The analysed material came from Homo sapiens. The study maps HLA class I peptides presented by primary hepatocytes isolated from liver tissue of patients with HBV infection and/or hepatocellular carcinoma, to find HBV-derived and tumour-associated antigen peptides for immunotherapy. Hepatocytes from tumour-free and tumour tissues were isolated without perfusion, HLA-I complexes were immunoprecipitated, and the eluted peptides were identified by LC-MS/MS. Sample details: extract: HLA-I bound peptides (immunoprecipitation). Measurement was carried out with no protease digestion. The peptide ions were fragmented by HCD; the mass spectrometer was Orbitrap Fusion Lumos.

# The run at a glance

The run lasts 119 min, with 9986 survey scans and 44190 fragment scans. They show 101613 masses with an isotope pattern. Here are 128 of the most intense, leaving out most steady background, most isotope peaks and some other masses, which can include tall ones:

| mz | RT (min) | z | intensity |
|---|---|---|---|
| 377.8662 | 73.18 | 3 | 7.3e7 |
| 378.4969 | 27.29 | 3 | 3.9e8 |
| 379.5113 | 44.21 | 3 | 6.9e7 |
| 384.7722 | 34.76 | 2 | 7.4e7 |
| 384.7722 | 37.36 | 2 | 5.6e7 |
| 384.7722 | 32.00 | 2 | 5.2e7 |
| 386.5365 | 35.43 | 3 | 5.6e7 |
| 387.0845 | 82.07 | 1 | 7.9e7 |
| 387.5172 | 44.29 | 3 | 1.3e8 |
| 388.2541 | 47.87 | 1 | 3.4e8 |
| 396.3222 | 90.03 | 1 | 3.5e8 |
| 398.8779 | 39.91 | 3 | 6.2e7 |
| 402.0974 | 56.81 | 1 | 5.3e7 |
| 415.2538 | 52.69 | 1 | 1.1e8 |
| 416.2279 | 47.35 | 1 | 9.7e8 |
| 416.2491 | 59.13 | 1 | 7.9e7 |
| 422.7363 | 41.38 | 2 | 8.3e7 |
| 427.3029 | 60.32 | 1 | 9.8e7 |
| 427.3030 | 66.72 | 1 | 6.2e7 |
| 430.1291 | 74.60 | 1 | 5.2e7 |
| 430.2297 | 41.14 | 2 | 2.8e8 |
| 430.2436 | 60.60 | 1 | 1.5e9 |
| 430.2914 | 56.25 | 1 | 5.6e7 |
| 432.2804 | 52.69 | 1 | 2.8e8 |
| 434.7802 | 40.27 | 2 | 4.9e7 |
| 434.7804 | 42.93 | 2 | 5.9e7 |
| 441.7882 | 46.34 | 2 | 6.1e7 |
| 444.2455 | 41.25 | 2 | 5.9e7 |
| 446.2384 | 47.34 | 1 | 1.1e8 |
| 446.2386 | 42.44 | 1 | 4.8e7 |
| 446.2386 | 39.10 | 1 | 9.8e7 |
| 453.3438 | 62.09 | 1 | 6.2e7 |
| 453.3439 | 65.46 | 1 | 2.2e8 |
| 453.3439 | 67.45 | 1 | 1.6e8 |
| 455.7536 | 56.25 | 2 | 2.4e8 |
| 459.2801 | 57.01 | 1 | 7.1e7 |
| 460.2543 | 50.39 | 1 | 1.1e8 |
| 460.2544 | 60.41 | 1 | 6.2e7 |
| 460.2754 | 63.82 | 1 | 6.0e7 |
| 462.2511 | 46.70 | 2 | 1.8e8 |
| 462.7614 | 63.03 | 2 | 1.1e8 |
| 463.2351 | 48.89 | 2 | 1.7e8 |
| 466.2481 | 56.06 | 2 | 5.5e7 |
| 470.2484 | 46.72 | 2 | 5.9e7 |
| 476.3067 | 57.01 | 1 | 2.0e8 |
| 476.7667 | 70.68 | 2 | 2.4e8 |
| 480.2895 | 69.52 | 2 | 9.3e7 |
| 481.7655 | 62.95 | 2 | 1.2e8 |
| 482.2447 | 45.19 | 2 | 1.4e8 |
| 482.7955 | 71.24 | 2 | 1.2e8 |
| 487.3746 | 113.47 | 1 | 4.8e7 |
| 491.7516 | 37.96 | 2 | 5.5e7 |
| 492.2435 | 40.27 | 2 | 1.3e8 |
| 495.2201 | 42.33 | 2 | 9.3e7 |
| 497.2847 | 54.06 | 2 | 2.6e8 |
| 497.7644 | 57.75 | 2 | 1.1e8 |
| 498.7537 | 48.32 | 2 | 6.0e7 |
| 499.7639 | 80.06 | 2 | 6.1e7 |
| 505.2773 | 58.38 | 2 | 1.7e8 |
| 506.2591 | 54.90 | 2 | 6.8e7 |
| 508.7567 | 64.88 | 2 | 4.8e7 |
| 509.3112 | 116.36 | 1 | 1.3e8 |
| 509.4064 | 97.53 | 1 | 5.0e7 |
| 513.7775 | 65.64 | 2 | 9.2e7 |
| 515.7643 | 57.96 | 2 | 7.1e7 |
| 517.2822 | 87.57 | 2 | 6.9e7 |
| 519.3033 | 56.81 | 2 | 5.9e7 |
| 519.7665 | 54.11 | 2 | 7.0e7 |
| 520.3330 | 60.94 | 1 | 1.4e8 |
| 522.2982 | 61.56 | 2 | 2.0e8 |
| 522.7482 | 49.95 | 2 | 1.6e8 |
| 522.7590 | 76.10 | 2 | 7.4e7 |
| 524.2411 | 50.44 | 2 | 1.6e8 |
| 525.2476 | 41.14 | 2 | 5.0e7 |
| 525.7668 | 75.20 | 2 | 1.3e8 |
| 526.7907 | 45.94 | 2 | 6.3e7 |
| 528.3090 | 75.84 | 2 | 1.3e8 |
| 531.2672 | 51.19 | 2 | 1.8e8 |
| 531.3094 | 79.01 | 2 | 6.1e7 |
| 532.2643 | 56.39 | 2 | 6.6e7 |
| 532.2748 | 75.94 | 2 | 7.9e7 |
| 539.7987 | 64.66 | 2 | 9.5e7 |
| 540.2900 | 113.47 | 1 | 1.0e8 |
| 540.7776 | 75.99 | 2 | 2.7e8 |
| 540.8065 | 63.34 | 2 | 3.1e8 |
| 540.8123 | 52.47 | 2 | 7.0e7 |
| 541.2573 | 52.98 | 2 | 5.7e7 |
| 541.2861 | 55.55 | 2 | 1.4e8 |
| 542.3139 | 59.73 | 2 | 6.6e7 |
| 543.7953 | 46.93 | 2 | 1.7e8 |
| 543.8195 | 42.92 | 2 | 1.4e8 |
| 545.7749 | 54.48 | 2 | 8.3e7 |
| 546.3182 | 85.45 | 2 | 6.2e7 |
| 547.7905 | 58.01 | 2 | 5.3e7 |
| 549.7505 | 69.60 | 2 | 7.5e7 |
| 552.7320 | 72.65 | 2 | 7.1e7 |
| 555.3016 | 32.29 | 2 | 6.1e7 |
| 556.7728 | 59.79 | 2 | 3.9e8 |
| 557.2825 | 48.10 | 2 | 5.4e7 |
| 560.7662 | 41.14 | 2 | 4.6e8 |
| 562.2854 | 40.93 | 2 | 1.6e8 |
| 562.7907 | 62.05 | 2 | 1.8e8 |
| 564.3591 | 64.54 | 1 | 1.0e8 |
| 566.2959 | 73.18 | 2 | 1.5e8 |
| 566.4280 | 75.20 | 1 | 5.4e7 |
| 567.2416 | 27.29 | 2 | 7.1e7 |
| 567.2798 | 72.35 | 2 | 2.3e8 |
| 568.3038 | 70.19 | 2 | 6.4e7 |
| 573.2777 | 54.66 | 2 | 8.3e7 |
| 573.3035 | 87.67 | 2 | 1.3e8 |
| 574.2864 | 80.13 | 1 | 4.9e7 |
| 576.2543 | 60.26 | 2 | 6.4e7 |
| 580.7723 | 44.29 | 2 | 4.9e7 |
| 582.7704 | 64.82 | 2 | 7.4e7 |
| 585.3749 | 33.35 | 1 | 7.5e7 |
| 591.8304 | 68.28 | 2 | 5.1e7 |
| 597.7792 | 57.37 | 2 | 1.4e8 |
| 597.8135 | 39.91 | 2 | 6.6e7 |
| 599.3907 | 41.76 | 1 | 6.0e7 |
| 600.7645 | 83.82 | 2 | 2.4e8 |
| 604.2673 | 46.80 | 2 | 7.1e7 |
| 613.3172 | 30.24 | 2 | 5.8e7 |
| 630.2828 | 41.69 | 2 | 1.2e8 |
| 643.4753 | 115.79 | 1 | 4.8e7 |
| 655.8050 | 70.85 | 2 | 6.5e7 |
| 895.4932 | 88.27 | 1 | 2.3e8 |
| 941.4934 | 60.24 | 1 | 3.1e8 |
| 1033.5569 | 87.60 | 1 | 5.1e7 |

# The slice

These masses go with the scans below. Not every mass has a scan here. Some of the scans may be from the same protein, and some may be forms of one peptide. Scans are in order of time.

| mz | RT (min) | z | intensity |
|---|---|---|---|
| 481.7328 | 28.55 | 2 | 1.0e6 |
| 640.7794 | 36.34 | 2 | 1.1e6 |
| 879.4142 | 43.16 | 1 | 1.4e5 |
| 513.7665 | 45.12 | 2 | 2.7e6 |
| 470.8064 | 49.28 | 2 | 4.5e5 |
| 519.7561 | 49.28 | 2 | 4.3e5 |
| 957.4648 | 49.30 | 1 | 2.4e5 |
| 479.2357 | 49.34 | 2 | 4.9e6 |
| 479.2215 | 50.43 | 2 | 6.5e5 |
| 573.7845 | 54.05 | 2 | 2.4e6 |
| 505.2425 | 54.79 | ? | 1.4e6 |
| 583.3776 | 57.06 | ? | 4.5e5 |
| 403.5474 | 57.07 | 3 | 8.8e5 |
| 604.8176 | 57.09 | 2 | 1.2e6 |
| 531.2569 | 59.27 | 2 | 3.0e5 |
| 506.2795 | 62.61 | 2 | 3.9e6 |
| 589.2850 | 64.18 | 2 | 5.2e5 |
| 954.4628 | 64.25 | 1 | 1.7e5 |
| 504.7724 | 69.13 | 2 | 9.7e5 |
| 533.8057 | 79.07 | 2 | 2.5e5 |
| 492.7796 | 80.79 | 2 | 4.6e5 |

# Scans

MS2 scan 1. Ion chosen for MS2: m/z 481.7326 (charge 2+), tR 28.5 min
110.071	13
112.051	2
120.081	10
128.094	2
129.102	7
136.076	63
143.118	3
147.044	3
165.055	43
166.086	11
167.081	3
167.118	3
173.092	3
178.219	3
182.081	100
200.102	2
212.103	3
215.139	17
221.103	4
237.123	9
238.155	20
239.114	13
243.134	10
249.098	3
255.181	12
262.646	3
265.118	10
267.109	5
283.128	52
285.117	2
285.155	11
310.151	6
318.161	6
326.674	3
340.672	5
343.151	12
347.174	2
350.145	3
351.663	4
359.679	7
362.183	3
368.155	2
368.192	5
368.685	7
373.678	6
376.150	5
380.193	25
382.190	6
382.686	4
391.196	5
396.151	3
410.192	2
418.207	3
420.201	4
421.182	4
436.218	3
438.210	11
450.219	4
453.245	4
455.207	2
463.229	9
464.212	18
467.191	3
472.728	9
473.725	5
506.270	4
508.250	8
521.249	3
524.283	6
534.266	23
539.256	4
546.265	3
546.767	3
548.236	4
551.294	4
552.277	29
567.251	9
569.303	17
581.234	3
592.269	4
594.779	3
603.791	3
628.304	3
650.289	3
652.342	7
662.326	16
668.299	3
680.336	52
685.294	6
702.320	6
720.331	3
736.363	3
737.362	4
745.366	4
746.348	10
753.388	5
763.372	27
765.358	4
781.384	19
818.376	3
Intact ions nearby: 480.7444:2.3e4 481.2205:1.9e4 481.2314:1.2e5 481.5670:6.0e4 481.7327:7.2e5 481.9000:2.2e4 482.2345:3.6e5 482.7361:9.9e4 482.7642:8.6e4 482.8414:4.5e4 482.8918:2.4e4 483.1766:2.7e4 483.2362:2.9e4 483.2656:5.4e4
ID: LEHTAQTY [0.99]
Peaks accounted for: 110.071 [imm H]; 136.076 [imm Y]; 173.092 [int TA]; 182.081 [y1]; 200.102 [int AQ]; 215.139 [a2]; 221.103 [int HT-H2O]; 239.114 [int HT]; 243.134 [b2]; 249.098 [int EH-H2O]; 265.118 [y2-H2O]; 267.109 [int EH]; 283.128 [y2]; 310.151 [int HTA]; 340.672 [b6^2+]; 350.145 [int EHT-H2O]; 351.663 [y6-H2O^2+]; 362.183 [b3-H2O]; 368.155 [int EHT]; 380.193 [b3]; 382.190 [b7-H2O^2+]; 382.686 [b7-NH3^2+]; 391.196 [b7^2+]; 438.210 [int HTAQ]; 463.229 [b4-H2O]; 464.212 [y4-H2O]; 472.728 [parent-H2O^2+]; 524.283 [a5]; 534.266 [b5-H2O]; 552.277 [b5]; 652.342 [a6]; 662.326 [b6-H2O]; 680.336 [b6]; 702.320 [y6-H2O]; 720.331 [y6]; 753.388 [a7]; 763.372 [b7-H2O]; 781.384 [b7]

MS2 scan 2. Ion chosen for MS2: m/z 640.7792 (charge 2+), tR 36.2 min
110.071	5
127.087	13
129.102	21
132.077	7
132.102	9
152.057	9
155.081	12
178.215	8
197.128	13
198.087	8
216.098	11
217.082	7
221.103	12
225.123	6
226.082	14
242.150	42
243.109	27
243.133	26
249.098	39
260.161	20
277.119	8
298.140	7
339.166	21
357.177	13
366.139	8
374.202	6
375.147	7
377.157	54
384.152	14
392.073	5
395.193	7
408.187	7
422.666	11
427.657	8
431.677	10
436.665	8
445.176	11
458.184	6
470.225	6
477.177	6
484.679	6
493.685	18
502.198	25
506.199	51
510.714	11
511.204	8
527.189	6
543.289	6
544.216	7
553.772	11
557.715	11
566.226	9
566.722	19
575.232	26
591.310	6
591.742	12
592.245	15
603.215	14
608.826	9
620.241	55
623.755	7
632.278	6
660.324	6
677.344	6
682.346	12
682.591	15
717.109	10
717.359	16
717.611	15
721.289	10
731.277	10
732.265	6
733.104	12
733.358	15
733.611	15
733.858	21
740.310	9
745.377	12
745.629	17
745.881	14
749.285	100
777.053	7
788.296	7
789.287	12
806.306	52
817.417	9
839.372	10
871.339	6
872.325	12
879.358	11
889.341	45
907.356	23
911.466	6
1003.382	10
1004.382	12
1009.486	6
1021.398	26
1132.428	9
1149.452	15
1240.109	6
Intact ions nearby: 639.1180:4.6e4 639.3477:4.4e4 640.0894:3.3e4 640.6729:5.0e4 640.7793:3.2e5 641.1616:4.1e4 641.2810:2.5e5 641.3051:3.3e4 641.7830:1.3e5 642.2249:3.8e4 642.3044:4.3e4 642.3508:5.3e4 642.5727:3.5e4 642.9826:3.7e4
ID: [Gln->pyro-Glu]-QHQENEGTNQL [0.99]
Peaks accounted for: 110.071 [imm H]; 132.102 [y1]; 198.087 [int TN-H2O]; 216.098 [int TN]; 221.103 [a2]; 242.150 [y2-H2O]; 243.109 [int NQ]; 243.133 [y2-NH3]; 249.098 [b2]; 260.161 [y2]; 357.177 [y3-NH3]; 366.139 [b6-H2O^2+]; 374.202 [y3]; 375.147 [b6^2+]; 377.157 [b3]; 445.176 [b8-H2O^2+]; 502.198 [b9-H2O^2+]; 506.199 [b4]; 511.204 [b9^2+]; 566.226 [b10-H2O^2+]; 566.722 [b10-NH3^2+]; 575.232 [b10^2+]; 592.245 [a5]; 603.215 [b5-NH3]; 620.241 [b5]; 721.289 [a6]; 731.277 [b6-H2O]; 732.265 [b6-NH3]; 749.285 [b6]; 788.296 [b7-H2O]; 789.287 [b7-NH3]; 806.306 [b7]; 879.358 [a8]; 889.341 [b8-H2O]; 907.356 [b8]; 1003.382 [b9-H2O]; 1004.382 [b9-H2O iso1]; 1021.398 [b9]; 1132.428 [b10-NH3]; 1149.452 [b10]

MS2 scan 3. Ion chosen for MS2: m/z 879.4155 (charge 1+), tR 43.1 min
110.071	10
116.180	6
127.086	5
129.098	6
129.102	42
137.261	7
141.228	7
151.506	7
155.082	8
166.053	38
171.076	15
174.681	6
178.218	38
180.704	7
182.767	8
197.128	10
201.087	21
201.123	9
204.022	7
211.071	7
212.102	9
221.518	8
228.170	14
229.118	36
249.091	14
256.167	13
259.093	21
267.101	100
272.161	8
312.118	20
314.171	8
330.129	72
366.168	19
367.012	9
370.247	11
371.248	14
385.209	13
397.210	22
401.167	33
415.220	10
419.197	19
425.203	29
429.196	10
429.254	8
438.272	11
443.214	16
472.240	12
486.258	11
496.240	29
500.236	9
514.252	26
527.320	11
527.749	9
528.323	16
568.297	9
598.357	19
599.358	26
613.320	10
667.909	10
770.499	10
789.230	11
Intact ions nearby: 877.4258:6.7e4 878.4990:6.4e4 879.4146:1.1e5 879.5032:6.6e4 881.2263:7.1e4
ID: EEAIAVTM[Oxidation] [0.99]
Peaks accounted for: 166.053 [y1]; 249.091 [y2-H2O]; 256.167 [int AIA]; 259.093 [b2]; 267.101 [y2]; 272.161 [int AVT]; 314.171 [int EAI]; 330.129 [b3]; 366.168 [y3]; 385.209 [int EAIA]; 415.220 [a4]; 419.197 [y4-H2O]; 425.203 [b4-H2O]; 443.214 [b4]; 486.258 [a5]; 496.240 [b5-H2O]; 514.252 [b5]; 613.320 [b6]

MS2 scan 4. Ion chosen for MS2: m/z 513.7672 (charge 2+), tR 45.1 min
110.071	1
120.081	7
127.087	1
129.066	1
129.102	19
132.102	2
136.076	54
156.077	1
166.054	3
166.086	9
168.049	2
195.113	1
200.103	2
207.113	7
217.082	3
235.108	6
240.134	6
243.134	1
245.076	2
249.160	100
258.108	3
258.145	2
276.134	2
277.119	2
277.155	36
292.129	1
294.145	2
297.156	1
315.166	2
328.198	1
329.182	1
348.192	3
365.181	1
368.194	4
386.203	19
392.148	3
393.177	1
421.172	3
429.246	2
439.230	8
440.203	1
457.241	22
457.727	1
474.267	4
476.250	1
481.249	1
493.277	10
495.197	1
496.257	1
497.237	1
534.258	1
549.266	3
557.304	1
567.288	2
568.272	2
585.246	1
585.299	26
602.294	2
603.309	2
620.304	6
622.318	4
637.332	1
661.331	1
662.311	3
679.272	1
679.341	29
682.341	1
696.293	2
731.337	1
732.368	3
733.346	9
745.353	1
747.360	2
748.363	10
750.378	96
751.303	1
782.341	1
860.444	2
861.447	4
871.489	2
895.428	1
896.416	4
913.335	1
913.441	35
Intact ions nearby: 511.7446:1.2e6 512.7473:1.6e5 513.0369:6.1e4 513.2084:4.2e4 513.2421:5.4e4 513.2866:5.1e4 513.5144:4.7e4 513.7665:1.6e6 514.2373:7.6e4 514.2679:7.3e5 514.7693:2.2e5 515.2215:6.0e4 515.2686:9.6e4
ID: IYAGEKAQF [0.99]
Peaks accounted for: 120.081 [imm F]; 129.066 [int AG]; 136.076 [imm Y]; 166.086 [y1]; 200.103 [int AQ]; 207.113 [int YA-CO]; 235.108 [int YA]; 240.134 [int EK-H2O]; 249.160 [a2]; 258.108 [int AGE]; 258.145 [int EK]; 276.134 [y2-H2O]; 277.119 [y2-NH3]; 277.155 [b2]; 292.129 [int YAG]; 294.145 [y2]; 297.156 [int GEK-H2O]; 315.166 [int GEK]; 328.198 [int KAQ]; 329.182 [int EKA]; 348.192 [b3]; 365.181 [y3]; 386.203 [int AGEK]; 421.172 [int YAGE]; 457.241 [int EKAQ]; 476.250 [y4-NH3]; 493.277 [y4]; 534.258 [b5]; 622.318 [y5]; 661.331 [y6-H2O]; 662.311 [y6-NH3]; 679.341 [y6]; 732.368 [y7-H2O]; 733.346 [y7-NH3]; 750.378 [y7]; 861.447 [b8]; 895.428 [y8-H2O]; 896.416 [y8-NH3]; 913.441 [y8]

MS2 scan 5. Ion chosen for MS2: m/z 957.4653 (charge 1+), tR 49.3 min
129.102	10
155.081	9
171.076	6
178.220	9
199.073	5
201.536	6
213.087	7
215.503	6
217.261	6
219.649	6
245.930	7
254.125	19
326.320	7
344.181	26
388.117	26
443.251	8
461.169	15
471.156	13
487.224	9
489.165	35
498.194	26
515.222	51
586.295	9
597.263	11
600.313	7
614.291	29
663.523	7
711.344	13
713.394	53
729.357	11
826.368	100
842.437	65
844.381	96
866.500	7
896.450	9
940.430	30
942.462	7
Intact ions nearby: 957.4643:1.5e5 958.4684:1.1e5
ID: DENRVPDL [0.99]
Peaks accounted for: 213.087 [int PD]; 344.181 [y3]; 443.251 [y4]; 487.224 [a4]; 498.194 [b4-NH3]; 515.222 [b4]; 586.295 [a5]; 597.263 [b5-NH3]; 614.291 [b5]; 711.344 [b6]; 713.394 [y6]; 826.368 [b7]; 842.437 [y7]; 940.430 [parent-NH3]

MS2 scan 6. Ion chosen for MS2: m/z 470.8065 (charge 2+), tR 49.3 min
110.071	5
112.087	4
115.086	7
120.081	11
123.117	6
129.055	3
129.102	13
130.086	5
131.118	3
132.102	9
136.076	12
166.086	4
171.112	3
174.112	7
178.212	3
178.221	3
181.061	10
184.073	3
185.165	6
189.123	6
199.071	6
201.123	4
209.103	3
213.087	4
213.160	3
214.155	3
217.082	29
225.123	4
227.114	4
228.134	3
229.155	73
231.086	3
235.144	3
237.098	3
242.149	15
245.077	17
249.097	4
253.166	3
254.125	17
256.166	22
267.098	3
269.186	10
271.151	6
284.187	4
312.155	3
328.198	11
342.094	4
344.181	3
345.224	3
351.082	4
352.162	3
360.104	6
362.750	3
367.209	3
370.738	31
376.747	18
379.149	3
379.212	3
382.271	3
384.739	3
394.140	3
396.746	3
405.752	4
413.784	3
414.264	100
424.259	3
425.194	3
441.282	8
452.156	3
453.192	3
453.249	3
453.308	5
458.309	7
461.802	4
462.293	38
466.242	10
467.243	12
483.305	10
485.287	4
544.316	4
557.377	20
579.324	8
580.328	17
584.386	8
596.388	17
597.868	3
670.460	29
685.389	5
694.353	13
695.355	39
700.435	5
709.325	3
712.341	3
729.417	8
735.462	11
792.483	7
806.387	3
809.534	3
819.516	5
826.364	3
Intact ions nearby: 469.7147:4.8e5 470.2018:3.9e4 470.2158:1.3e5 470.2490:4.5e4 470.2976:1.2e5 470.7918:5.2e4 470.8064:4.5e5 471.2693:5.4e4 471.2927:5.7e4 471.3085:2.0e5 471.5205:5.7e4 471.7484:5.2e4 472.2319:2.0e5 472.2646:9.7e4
ID: NRIVIRGL [0.99]
Peaks accounted for: 112.087 [imm R-NH3]; 132.102 [y1]; 171.112 [y2-H2O]; 189.123 [y2]; 254.125 [b2-NH3]; 271.151 [b2]; 328.198 [y3-NH3]; 345.224 [y3]; 367.209 [b3-NH3]; 376.747 [b6^2+]; 396.746 [b7-NH3^2+]; 413.784 [y7^2+]; 441.282 [y4-NH3]; 458.309 [y4]; 461.802 [parent-H2O^2+]; 462.293 [parent-NH3^2+]; 483.305 [b4]; 557.377 [y5]; 596.388 [b5]; 670.460 [y6]; 735.462 [b6-NH3]; 792.483 [b7-NH3]; 809.534 [y7-NH3]

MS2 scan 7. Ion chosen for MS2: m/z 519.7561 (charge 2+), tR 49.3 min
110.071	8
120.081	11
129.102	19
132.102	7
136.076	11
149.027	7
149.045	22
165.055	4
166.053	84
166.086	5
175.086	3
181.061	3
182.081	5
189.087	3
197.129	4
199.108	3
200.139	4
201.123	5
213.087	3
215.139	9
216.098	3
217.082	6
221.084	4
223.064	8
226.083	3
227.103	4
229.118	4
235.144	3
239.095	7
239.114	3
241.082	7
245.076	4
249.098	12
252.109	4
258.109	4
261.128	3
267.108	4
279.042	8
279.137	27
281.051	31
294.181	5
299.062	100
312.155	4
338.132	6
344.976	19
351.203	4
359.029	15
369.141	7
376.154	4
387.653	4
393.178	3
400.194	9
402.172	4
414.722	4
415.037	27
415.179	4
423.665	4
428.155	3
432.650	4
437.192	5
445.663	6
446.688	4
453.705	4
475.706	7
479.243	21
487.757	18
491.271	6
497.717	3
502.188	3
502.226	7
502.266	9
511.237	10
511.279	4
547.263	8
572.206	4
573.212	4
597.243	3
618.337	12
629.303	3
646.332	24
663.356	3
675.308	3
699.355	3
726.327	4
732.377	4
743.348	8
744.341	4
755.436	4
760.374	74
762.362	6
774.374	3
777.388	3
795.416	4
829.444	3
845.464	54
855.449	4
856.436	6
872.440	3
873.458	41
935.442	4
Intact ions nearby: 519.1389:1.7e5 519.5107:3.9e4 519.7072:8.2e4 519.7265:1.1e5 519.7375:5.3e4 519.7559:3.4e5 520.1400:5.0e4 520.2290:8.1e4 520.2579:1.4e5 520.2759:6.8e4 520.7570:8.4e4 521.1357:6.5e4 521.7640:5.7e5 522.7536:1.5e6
ID: NERFVNLM[Oxidation] [0.99]
Peaks accounted for: 120.081 [imm F]; 166.053 [y1]; 215.139 [y2-CH4SO]; 216.098 [a2]; 226.083 [b2-H2O]; 261.128 [y2-H2O]; 279.137 [y2]; 376.154 [y3-NH3]; 393.178 [y3]; 400.194 [b3]; 487.757 [parent-CH4SO^2+]; 511.237 [parent-NH3^2+]; 547.263 [b4]; 618.337 [a5]; 629.303 [b5-NH3]; 646.332 [b5]; 732.377 [a6]; 743.348 [b6-NH3]; 760.374 [b6]; 795.416 [y6]; 845.464 [a7]; 855.449 [b7-H2O]; 856.436 [b7-NH3]; 873.458 [b7]

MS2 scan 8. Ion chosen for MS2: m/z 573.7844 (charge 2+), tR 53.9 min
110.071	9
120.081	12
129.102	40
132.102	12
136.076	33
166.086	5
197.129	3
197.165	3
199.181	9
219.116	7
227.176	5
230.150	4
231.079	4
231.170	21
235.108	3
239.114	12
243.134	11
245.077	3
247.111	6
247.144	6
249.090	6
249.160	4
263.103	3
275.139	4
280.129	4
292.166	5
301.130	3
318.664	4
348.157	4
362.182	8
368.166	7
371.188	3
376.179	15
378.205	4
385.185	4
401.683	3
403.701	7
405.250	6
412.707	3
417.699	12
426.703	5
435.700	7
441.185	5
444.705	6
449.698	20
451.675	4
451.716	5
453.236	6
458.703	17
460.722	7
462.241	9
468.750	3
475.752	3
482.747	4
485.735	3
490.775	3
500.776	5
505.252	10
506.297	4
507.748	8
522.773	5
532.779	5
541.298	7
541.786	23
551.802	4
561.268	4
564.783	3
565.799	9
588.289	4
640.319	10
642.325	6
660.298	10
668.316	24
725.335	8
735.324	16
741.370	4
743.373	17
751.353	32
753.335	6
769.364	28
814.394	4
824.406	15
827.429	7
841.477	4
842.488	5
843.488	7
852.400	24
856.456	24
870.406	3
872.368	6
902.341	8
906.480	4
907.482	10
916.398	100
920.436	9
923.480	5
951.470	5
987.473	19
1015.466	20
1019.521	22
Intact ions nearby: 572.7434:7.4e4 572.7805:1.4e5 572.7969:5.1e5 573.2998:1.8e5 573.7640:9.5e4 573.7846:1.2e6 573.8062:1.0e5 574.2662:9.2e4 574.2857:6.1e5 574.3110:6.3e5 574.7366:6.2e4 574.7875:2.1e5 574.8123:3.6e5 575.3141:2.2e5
ID: YRNAYTM[Oxidation]VL [0.99]
Peaks accounted for: 132.102 [y1]; 136.076 [imm Y]; 231.170 [y2]; 348.157 [int TM[Oxidation]V]; 376.179 [b6-H2O^2+]; 378.205 [y3]; 385.185 [b6^2+]; 449.698 [b7-H2O^2+]; 458.703 [b7^2+]; 505.252 [b4]; 541.786 [parent-CH4SO^2+]; 564.783 [parent-H2O^2+]; 640.319 [a5]; 668.316 [b5]; 741.370 [a6]; 751.353 [b6-H2O]; 769.364 [b6]; 852.400 [b7-CH4SO]; 916.398 [b7]; 951.470 [b8-CH4SO]; 987.473 [a8]; 1015.466 [b8]
Probable second peptide in the scan: KYITKSFNF, 2+, precursor 574.31. Ions: 166.086 [y1]; 280.129 [y2]; 292.166 [b2]; 405.250 [b3]; 506.297 [b4]; 642.325 [y5]; 743.373 [y6]; 856.456 [y7]; 1019.521 [y8]

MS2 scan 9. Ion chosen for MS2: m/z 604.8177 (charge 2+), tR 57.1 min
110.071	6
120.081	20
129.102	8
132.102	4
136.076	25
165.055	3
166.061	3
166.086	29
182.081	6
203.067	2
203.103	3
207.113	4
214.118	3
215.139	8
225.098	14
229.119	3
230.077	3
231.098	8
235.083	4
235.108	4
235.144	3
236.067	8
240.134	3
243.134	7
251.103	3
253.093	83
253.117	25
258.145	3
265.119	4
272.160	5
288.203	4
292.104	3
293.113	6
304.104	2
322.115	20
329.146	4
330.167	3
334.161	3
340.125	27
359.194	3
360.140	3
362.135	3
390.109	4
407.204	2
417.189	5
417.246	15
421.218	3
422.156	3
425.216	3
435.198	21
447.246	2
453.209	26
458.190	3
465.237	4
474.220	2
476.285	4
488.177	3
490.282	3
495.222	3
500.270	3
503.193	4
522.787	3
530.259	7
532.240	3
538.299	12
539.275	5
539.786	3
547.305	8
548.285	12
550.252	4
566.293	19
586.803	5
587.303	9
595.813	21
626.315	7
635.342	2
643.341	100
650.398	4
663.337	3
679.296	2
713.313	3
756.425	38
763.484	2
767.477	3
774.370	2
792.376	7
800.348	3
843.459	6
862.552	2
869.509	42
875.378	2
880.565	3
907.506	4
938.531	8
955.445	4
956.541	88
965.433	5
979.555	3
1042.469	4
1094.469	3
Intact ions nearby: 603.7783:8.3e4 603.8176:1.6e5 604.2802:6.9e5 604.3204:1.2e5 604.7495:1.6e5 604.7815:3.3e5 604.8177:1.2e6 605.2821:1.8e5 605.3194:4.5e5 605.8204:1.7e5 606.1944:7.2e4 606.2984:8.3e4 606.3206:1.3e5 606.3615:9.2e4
ID: DHSLIPEERL [0.99]
Peaks accounted for: 110.071 [imm H]; 132.102 [y1]; 225.098 [a2]; 235.083 [b2-H2O]; 253.093 [b2]; 288.203 [y2]; 322.115 [b3-H2O]; 340.125 [b3]; 417.246 [y3]; 425.216 [a4]; 435.198 [b4-H2O]; 453.209 [b4]; 538.299 [y9-H2O^2+]; 539.275 [b9^2+]; 547.305 [y9^2+]; 548.285 [b5-H2O]; 566.293 [b5]; 595.813 [parent-H2O^2+]; 626.315 [y5-NH3]; 643.341 [y5]; 756.425 [y6]; 869.509 [y7]; 938.531 [y8-H2O]; 956.541 [y8]
Probable second peptide in the scan: IEKEYEYSF, 2+, precursor 604.28. Ions: 166.086 [y1]; 243.134 [b2]; 253.117 [y2]; 500.270 [b4]; 663.337 [b5]; 792.376 [b6]; 955.445 [b7]; 1042.469 [b8]; 1094.469 [y8]

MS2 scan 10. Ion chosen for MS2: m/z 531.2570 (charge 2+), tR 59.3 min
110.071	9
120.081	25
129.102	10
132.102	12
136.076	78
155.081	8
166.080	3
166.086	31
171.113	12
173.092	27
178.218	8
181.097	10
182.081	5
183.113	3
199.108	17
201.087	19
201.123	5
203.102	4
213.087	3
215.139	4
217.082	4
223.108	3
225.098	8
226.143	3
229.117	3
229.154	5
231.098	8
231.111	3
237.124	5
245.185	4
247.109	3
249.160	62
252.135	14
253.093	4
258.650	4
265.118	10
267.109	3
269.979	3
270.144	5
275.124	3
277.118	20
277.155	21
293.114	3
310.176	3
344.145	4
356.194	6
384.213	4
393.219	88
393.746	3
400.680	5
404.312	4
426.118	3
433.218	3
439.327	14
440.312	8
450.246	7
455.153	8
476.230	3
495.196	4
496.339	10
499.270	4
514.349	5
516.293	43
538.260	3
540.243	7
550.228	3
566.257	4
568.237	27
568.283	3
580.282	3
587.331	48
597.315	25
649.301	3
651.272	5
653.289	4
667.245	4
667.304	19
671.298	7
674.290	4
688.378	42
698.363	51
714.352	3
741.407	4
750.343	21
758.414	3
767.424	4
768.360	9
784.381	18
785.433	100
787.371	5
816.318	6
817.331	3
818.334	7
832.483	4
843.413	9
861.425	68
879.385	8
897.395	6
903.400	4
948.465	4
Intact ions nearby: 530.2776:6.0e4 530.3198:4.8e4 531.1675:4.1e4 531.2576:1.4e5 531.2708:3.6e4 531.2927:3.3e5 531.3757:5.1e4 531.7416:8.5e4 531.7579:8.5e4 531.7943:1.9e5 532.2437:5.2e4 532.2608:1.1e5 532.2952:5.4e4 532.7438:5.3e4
ID: AEYTFRQF [0.99]
Peaks accounted for: 120.081 [imm F]; 136.076 [imm Y]; 166.086 [y1]; 173.092 [a2]; 201.087 [b2]; 277.118 [y2-NH3]; 433.218 [y3-NH3]; 450.246 [y3]; 580.282 [y4-NH3]; 597.315 [y4]; 698.363 [y5]; 768.360 [b6]; 843.413 [y6-H2O]; 861.425 [y6]
Probable second peptide in the scan: SHDDIVTEF, 2+, precursor 531.74. Ions: 225.098 [b2]; 455.153 [b4]; 568.237 [b5]; 667.304 [b6]; 897.395 [b8]

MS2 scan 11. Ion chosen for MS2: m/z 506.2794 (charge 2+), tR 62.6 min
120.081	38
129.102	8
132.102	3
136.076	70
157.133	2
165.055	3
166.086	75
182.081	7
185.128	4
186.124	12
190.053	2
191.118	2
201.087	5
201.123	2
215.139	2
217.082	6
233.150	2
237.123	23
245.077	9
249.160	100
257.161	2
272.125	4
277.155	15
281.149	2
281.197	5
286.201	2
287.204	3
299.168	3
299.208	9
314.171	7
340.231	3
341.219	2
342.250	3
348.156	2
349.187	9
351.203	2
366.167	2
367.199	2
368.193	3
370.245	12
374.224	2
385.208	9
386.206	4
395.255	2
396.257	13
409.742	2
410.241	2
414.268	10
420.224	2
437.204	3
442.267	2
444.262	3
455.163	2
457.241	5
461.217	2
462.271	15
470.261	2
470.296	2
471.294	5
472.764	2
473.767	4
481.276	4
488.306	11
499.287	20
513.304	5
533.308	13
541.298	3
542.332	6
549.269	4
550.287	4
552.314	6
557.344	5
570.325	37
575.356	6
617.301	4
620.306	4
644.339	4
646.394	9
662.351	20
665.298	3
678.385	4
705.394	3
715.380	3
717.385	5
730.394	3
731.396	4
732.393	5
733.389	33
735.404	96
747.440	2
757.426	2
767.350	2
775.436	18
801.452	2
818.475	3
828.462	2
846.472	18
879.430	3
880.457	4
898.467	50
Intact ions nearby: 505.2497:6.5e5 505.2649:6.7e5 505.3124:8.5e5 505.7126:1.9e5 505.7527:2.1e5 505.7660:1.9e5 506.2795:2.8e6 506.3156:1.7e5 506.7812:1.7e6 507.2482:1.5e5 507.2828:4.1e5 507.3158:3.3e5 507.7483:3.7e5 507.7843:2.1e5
ID: LYGKIAEAF [0.99]
Peaks accounted for: 120.081 [imm F]; 136.076 [imm Y]; 157.133 [int IA-CO]; 166.086 [y1]; 185.128 [int IA]; 186.124 [int GK]; 201.087 [int AE]; 237.123 [y2]; 249.160 [a2]; 272.125 [int AEA]; 277.155 [b2]; 299.208 [int GKI]; 314.171 [int IAE]; 348.156 [y3-H2O]; 349.187 [int YGK]; 366.167 [y3]; 370.245 [int GKIA]; 385.208 [int IAEA]; 437.204 [y4]; 442.267 [int KIAE]; 444.262 [b4-H2O]; 462.271 [b4]; 550.287 [y5]; 557.344 [b5-H2O]; 575.356 [b5]; 646.394 [b6]; 678.385 [y6]; 735.404 [y7]; 747.440 [a7]; 757.426 [b7-H2O]; 775.436 [b7]; 818.475 [a8]; 828.462 [b8-H2O]; 846.472 [b8]; 880.457 [y8-H2O]; 898.467 [y8]

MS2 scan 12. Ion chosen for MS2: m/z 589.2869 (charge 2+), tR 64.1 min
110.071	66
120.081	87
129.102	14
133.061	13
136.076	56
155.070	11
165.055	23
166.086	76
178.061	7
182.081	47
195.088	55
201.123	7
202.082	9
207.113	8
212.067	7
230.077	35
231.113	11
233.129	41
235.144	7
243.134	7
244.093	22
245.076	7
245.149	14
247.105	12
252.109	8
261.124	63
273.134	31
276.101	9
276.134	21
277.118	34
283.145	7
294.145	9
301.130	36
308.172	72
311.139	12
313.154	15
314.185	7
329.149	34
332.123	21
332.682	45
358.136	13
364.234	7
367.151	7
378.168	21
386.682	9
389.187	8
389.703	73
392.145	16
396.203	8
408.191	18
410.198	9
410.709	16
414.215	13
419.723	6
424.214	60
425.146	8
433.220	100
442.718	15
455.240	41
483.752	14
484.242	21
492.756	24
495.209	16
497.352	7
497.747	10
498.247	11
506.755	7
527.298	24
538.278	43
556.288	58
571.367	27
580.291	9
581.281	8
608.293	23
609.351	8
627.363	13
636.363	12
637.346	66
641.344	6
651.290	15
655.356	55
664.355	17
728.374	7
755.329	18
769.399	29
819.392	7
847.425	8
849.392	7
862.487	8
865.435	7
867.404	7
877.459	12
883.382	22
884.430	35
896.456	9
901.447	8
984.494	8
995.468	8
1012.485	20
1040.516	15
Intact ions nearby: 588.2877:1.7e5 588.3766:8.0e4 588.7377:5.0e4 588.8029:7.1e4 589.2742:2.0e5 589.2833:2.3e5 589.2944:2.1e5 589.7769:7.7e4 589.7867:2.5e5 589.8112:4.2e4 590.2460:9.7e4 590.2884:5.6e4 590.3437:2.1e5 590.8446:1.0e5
ID: GHIFTVNDQF [0.99]
Peaks accounted for: 110.071 [imm H]; 120.081 [imm F]; 166.086 [y1]; 195.088 [b2]; 276.134 [y2-H2O]; 277.118 [y2-NH3]; 294.145 [y2]; 308.172 [b3]; 358.136 [int NDQ]; 392.145 [y3-NH3]; 442.718 [b8^2+]; 455.240 [b4]; 538.278 [b5-H2O]; 556.288 [b5]; 627.363 [a6]; 637.346 [b6-H2O]; 655.356 [b6]; 769.399 [b7]; 867.404 [b8-NH3]; 884.430 [b8]; 984.494 [a9]; 1012.485 [b9]

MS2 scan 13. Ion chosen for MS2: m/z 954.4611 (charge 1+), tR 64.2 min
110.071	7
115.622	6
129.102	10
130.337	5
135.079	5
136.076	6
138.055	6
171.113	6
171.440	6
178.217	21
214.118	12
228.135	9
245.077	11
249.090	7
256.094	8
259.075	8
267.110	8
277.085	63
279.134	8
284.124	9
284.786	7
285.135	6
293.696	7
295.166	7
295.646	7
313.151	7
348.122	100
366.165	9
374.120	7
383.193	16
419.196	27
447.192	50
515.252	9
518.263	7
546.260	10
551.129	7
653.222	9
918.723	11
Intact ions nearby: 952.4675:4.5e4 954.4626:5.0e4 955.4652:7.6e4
ID: M[Oxidation]EAVVNLY [0.99]
Peaks accounted for: 136.076 [imm Y]; 171.113 [int AV]; 214.118 [int VN]; 228.135 [int NL]; 249.090 [a2]; 277.085 [b2]; 284.124 [b3-CH4SO]; 295.166 [y2]; 348.122 [b3]; 383.193 [b4-CH4SO]; 419.196 [a4]; 447.192 [b4]; 518.263 [a5]; 546.260 [b5]

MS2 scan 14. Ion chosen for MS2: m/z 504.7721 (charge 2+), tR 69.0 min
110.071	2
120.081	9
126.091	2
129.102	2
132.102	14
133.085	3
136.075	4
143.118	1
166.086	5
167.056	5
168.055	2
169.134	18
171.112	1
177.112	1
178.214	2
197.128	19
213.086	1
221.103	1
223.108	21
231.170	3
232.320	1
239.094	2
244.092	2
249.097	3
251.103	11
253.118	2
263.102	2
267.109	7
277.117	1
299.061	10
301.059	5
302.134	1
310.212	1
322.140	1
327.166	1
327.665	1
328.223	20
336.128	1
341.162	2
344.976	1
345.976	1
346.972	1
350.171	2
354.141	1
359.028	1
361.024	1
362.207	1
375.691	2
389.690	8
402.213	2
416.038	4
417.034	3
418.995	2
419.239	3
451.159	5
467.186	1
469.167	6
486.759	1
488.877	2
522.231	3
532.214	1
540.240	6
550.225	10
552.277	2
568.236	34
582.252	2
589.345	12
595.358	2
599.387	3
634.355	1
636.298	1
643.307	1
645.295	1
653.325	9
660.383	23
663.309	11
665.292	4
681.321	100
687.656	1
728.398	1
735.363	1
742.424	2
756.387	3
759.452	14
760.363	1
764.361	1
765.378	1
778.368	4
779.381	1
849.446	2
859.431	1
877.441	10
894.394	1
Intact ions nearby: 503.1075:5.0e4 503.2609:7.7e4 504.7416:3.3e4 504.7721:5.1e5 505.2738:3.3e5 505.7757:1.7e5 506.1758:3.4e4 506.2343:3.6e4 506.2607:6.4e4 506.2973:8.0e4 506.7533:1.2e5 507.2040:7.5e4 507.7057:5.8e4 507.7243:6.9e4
ID: EHSDVLPVL [0.99]
Peaks accounted for: 110.071 [imm H]; 132.102 [y1]; 169.134 [int PV-CO]; 197.128 [int PV]; 231.170 [y2]; 249.097 [b2-H2O]; 267.109 [b2]; 302.134 [int SDV]; 310.212 [y3-H2O]; 328.223 [y3]; 336.128 [b3-H2O]; 341.162 [b6^2+]; 354.141 [b3]; 389.690 [b7^2+]; 451.159 [b4-H2O]; 469.167 [b4]; 540.240 [a5]; 550.225 [b5-H2O]; 568.236 [b5]; 653.325 [a6]; 663.309 [b6-H2O]; 681.321 [b6]; 760.363 [b7-H2O]; 778.368 [b7]; 849.446 [a8]; 859.431 [b8-H2O]; 877.441 [b8]

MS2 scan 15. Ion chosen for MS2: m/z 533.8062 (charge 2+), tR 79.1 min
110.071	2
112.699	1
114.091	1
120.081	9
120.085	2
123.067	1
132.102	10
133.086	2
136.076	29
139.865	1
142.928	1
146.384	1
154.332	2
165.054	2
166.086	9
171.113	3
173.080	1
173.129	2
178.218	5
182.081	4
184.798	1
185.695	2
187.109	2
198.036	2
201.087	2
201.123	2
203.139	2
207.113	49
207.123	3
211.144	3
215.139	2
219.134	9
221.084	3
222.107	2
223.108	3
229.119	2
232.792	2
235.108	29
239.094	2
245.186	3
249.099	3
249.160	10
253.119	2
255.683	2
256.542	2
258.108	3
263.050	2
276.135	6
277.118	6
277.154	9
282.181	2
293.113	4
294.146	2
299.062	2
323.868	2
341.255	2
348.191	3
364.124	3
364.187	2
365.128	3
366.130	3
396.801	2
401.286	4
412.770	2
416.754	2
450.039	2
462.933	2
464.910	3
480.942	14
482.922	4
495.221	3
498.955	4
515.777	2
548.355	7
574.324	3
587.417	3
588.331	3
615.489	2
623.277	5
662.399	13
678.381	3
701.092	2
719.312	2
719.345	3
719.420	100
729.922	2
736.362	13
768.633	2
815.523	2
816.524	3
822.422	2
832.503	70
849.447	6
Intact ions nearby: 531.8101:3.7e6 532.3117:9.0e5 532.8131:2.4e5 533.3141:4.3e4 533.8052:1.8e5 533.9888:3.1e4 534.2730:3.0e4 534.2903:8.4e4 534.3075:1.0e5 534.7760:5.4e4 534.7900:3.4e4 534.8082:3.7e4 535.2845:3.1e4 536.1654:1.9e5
ID: AYIGNFRLL [0.99]
Peaks accounted for: 114.091 [y1-H2O]; 120.081 [imm F]; 132.102 [y1]; 136.076 [imm Y]; 171.113 [int IG]; 207.113 [a2]; 235.108 [b2]; 245.186 [y2]; 249.160 [int YI-CO]; 277.154 [int YI]; 348.191 [b3]; 401.286 [y3]; 416.754 [y7^2+]; 548.355 [y4]; 662.399 [y5]; 719.420 [y6]; 822.422 [b7]; 832.503 [y7]
Probable second peptide in the scan: DEHLQLISL, 2+, precursor 534.29. Ions: 219.134 [y2]; 495.221 [b4]; 623.277 [b5]; 736.362 [b6]; 849.447 [b7]

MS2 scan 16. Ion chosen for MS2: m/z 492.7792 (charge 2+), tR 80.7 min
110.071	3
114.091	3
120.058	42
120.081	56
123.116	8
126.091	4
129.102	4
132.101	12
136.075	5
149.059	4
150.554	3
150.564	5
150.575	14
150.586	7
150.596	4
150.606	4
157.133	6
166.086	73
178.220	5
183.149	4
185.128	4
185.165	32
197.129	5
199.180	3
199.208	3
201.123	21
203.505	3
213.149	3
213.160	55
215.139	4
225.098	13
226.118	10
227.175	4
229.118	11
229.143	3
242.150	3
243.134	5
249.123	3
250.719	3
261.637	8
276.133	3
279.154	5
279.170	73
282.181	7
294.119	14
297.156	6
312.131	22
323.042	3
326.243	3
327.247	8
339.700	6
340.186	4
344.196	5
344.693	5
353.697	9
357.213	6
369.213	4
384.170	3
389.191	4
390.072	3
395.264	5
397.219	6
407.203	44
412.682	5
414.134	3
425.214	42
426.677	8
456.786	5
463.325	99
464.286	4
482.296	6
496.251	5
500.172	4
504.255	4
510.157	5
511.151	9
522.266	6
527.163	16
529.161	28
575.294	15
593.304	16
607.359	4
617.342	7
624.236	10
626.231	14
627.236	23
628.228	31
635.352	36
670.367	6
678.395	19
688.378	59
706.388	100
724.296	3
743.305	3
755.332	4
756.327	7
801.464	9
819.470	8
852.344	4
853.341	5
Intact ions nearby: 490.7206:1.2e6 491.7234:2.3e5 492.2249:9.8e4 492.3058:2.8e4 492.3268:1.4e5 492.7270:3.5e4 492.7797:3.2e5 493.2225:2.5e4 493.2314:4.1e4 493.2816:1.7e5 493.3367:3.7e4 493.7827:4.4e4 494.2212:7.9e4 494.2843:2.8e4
ID: SHSIPLAIF [0.99]
Peaks accounted for: 110.071 [imm H]; 120.081 [imm F]; 157.133 [int LA-CO]; 166.086 [y1]; 185.128 [int LA]; 201.123 [int SI]; 225.098 [b2]; 261.637 [b5^2+]; 279.170 [y2]; 282.181 [int PLA]; 294.119 [b3-H2O]; 312.131 [b3]; 344.693 [b7-H2O^2+]; 353.697 [b7^2+]; 395.264 [int IPLA]; 397.219 [a4]; 407.203 [b4-H2O]; 425.214 [b4]; 504.255 [b5-H2O]; 522.266 [b5]; 607.359 [a6]; 617.342 [b6-H2O]; 635.352 [b6]; 678.395 [a7]; 688.378 [b7-H2O]; 706.388 [b7]; 801.464 [b8-H2O]; 819.470 [b8]

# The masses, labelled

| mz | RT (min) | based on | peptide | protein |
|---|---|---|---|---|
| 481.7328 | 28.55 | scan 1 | LEHTAQTY | UBR5 |
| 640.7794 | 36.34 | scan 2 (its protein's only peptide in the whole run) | [Gln->pyro-Glu]-QHQENEGTNQL | TAF7 (rests on one peptide) |
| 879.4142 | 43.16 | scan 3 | EEAIAVTM[Oxidation] | UBR5 |
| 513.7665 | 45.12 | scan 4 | IYAGEKAQF | ECHS1 |
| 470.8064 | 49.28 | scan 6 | NRIVIRGL | CTNNB1 |
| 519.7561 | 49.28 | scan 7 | NERFVNLM[Oxidation] | CUL4A |
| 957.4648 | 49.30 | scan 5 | DENRVPDL | CUL4A |
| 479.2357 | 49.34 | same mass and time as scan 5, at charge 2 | DENRVPDL | CUL4A |
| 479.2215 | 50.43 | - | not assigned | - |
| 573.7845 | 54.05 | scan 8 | YRNAYTM[Oxidation]VL | CUL3 |
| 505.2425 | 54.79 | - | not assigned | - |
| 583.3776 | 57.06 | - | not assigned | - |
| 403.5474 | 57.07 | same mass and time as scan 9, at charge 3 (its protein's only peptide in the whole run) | DHSLIPEERL | CCNL1 (rests on one peptide) |
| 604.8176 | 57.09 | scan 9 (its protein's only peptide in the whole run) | DHSLIPEERL | CCNL1 (rests on one peptide) |
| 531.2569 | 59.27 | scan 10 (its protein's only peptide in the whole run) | AEYTFRQF | RENBP (rests on one peptide) |
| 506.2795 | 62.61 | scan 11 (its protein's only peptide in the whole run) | LYGKIAEAF | GIPC1 (rests on one peptide) |
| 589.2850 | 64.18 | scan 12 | GHIFTVNDQF | CUL3 |
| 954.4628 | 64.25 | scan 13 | M[Oxidation]EAVVNLY | ELOVL1 |
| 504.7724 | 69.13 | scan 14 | EHSDVLPVL | UBR5 |
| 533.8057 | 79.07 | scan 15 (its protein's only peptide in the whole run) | AYIGNFRLL | TLCD4 (rests on one peptide) |
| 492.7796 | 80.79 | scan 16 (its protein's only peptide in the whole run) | SHSIPLAIF | GLTPD2 (rests on one peptide) |

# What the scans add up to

- Scans 1, 3 and 14: 3 peptides of E3 ubiquitin-protein ligase UBR5 (UBR5, O95071). These scans cover residues 458-465, 1419-1426 and 1931-1939 of its 2799 residues.
- Scans 5 and 7: 2 peptides of Cullin-4A (CUL4A, Q13619). These scans cover residues 312-319 and 383-390 of its 759 residues.
- Scans 8 and 12: 2 peptides of Cullin-3 (CUL3, Q13618). These scans cover residues 58-66 and 656-665 of its 768 residues.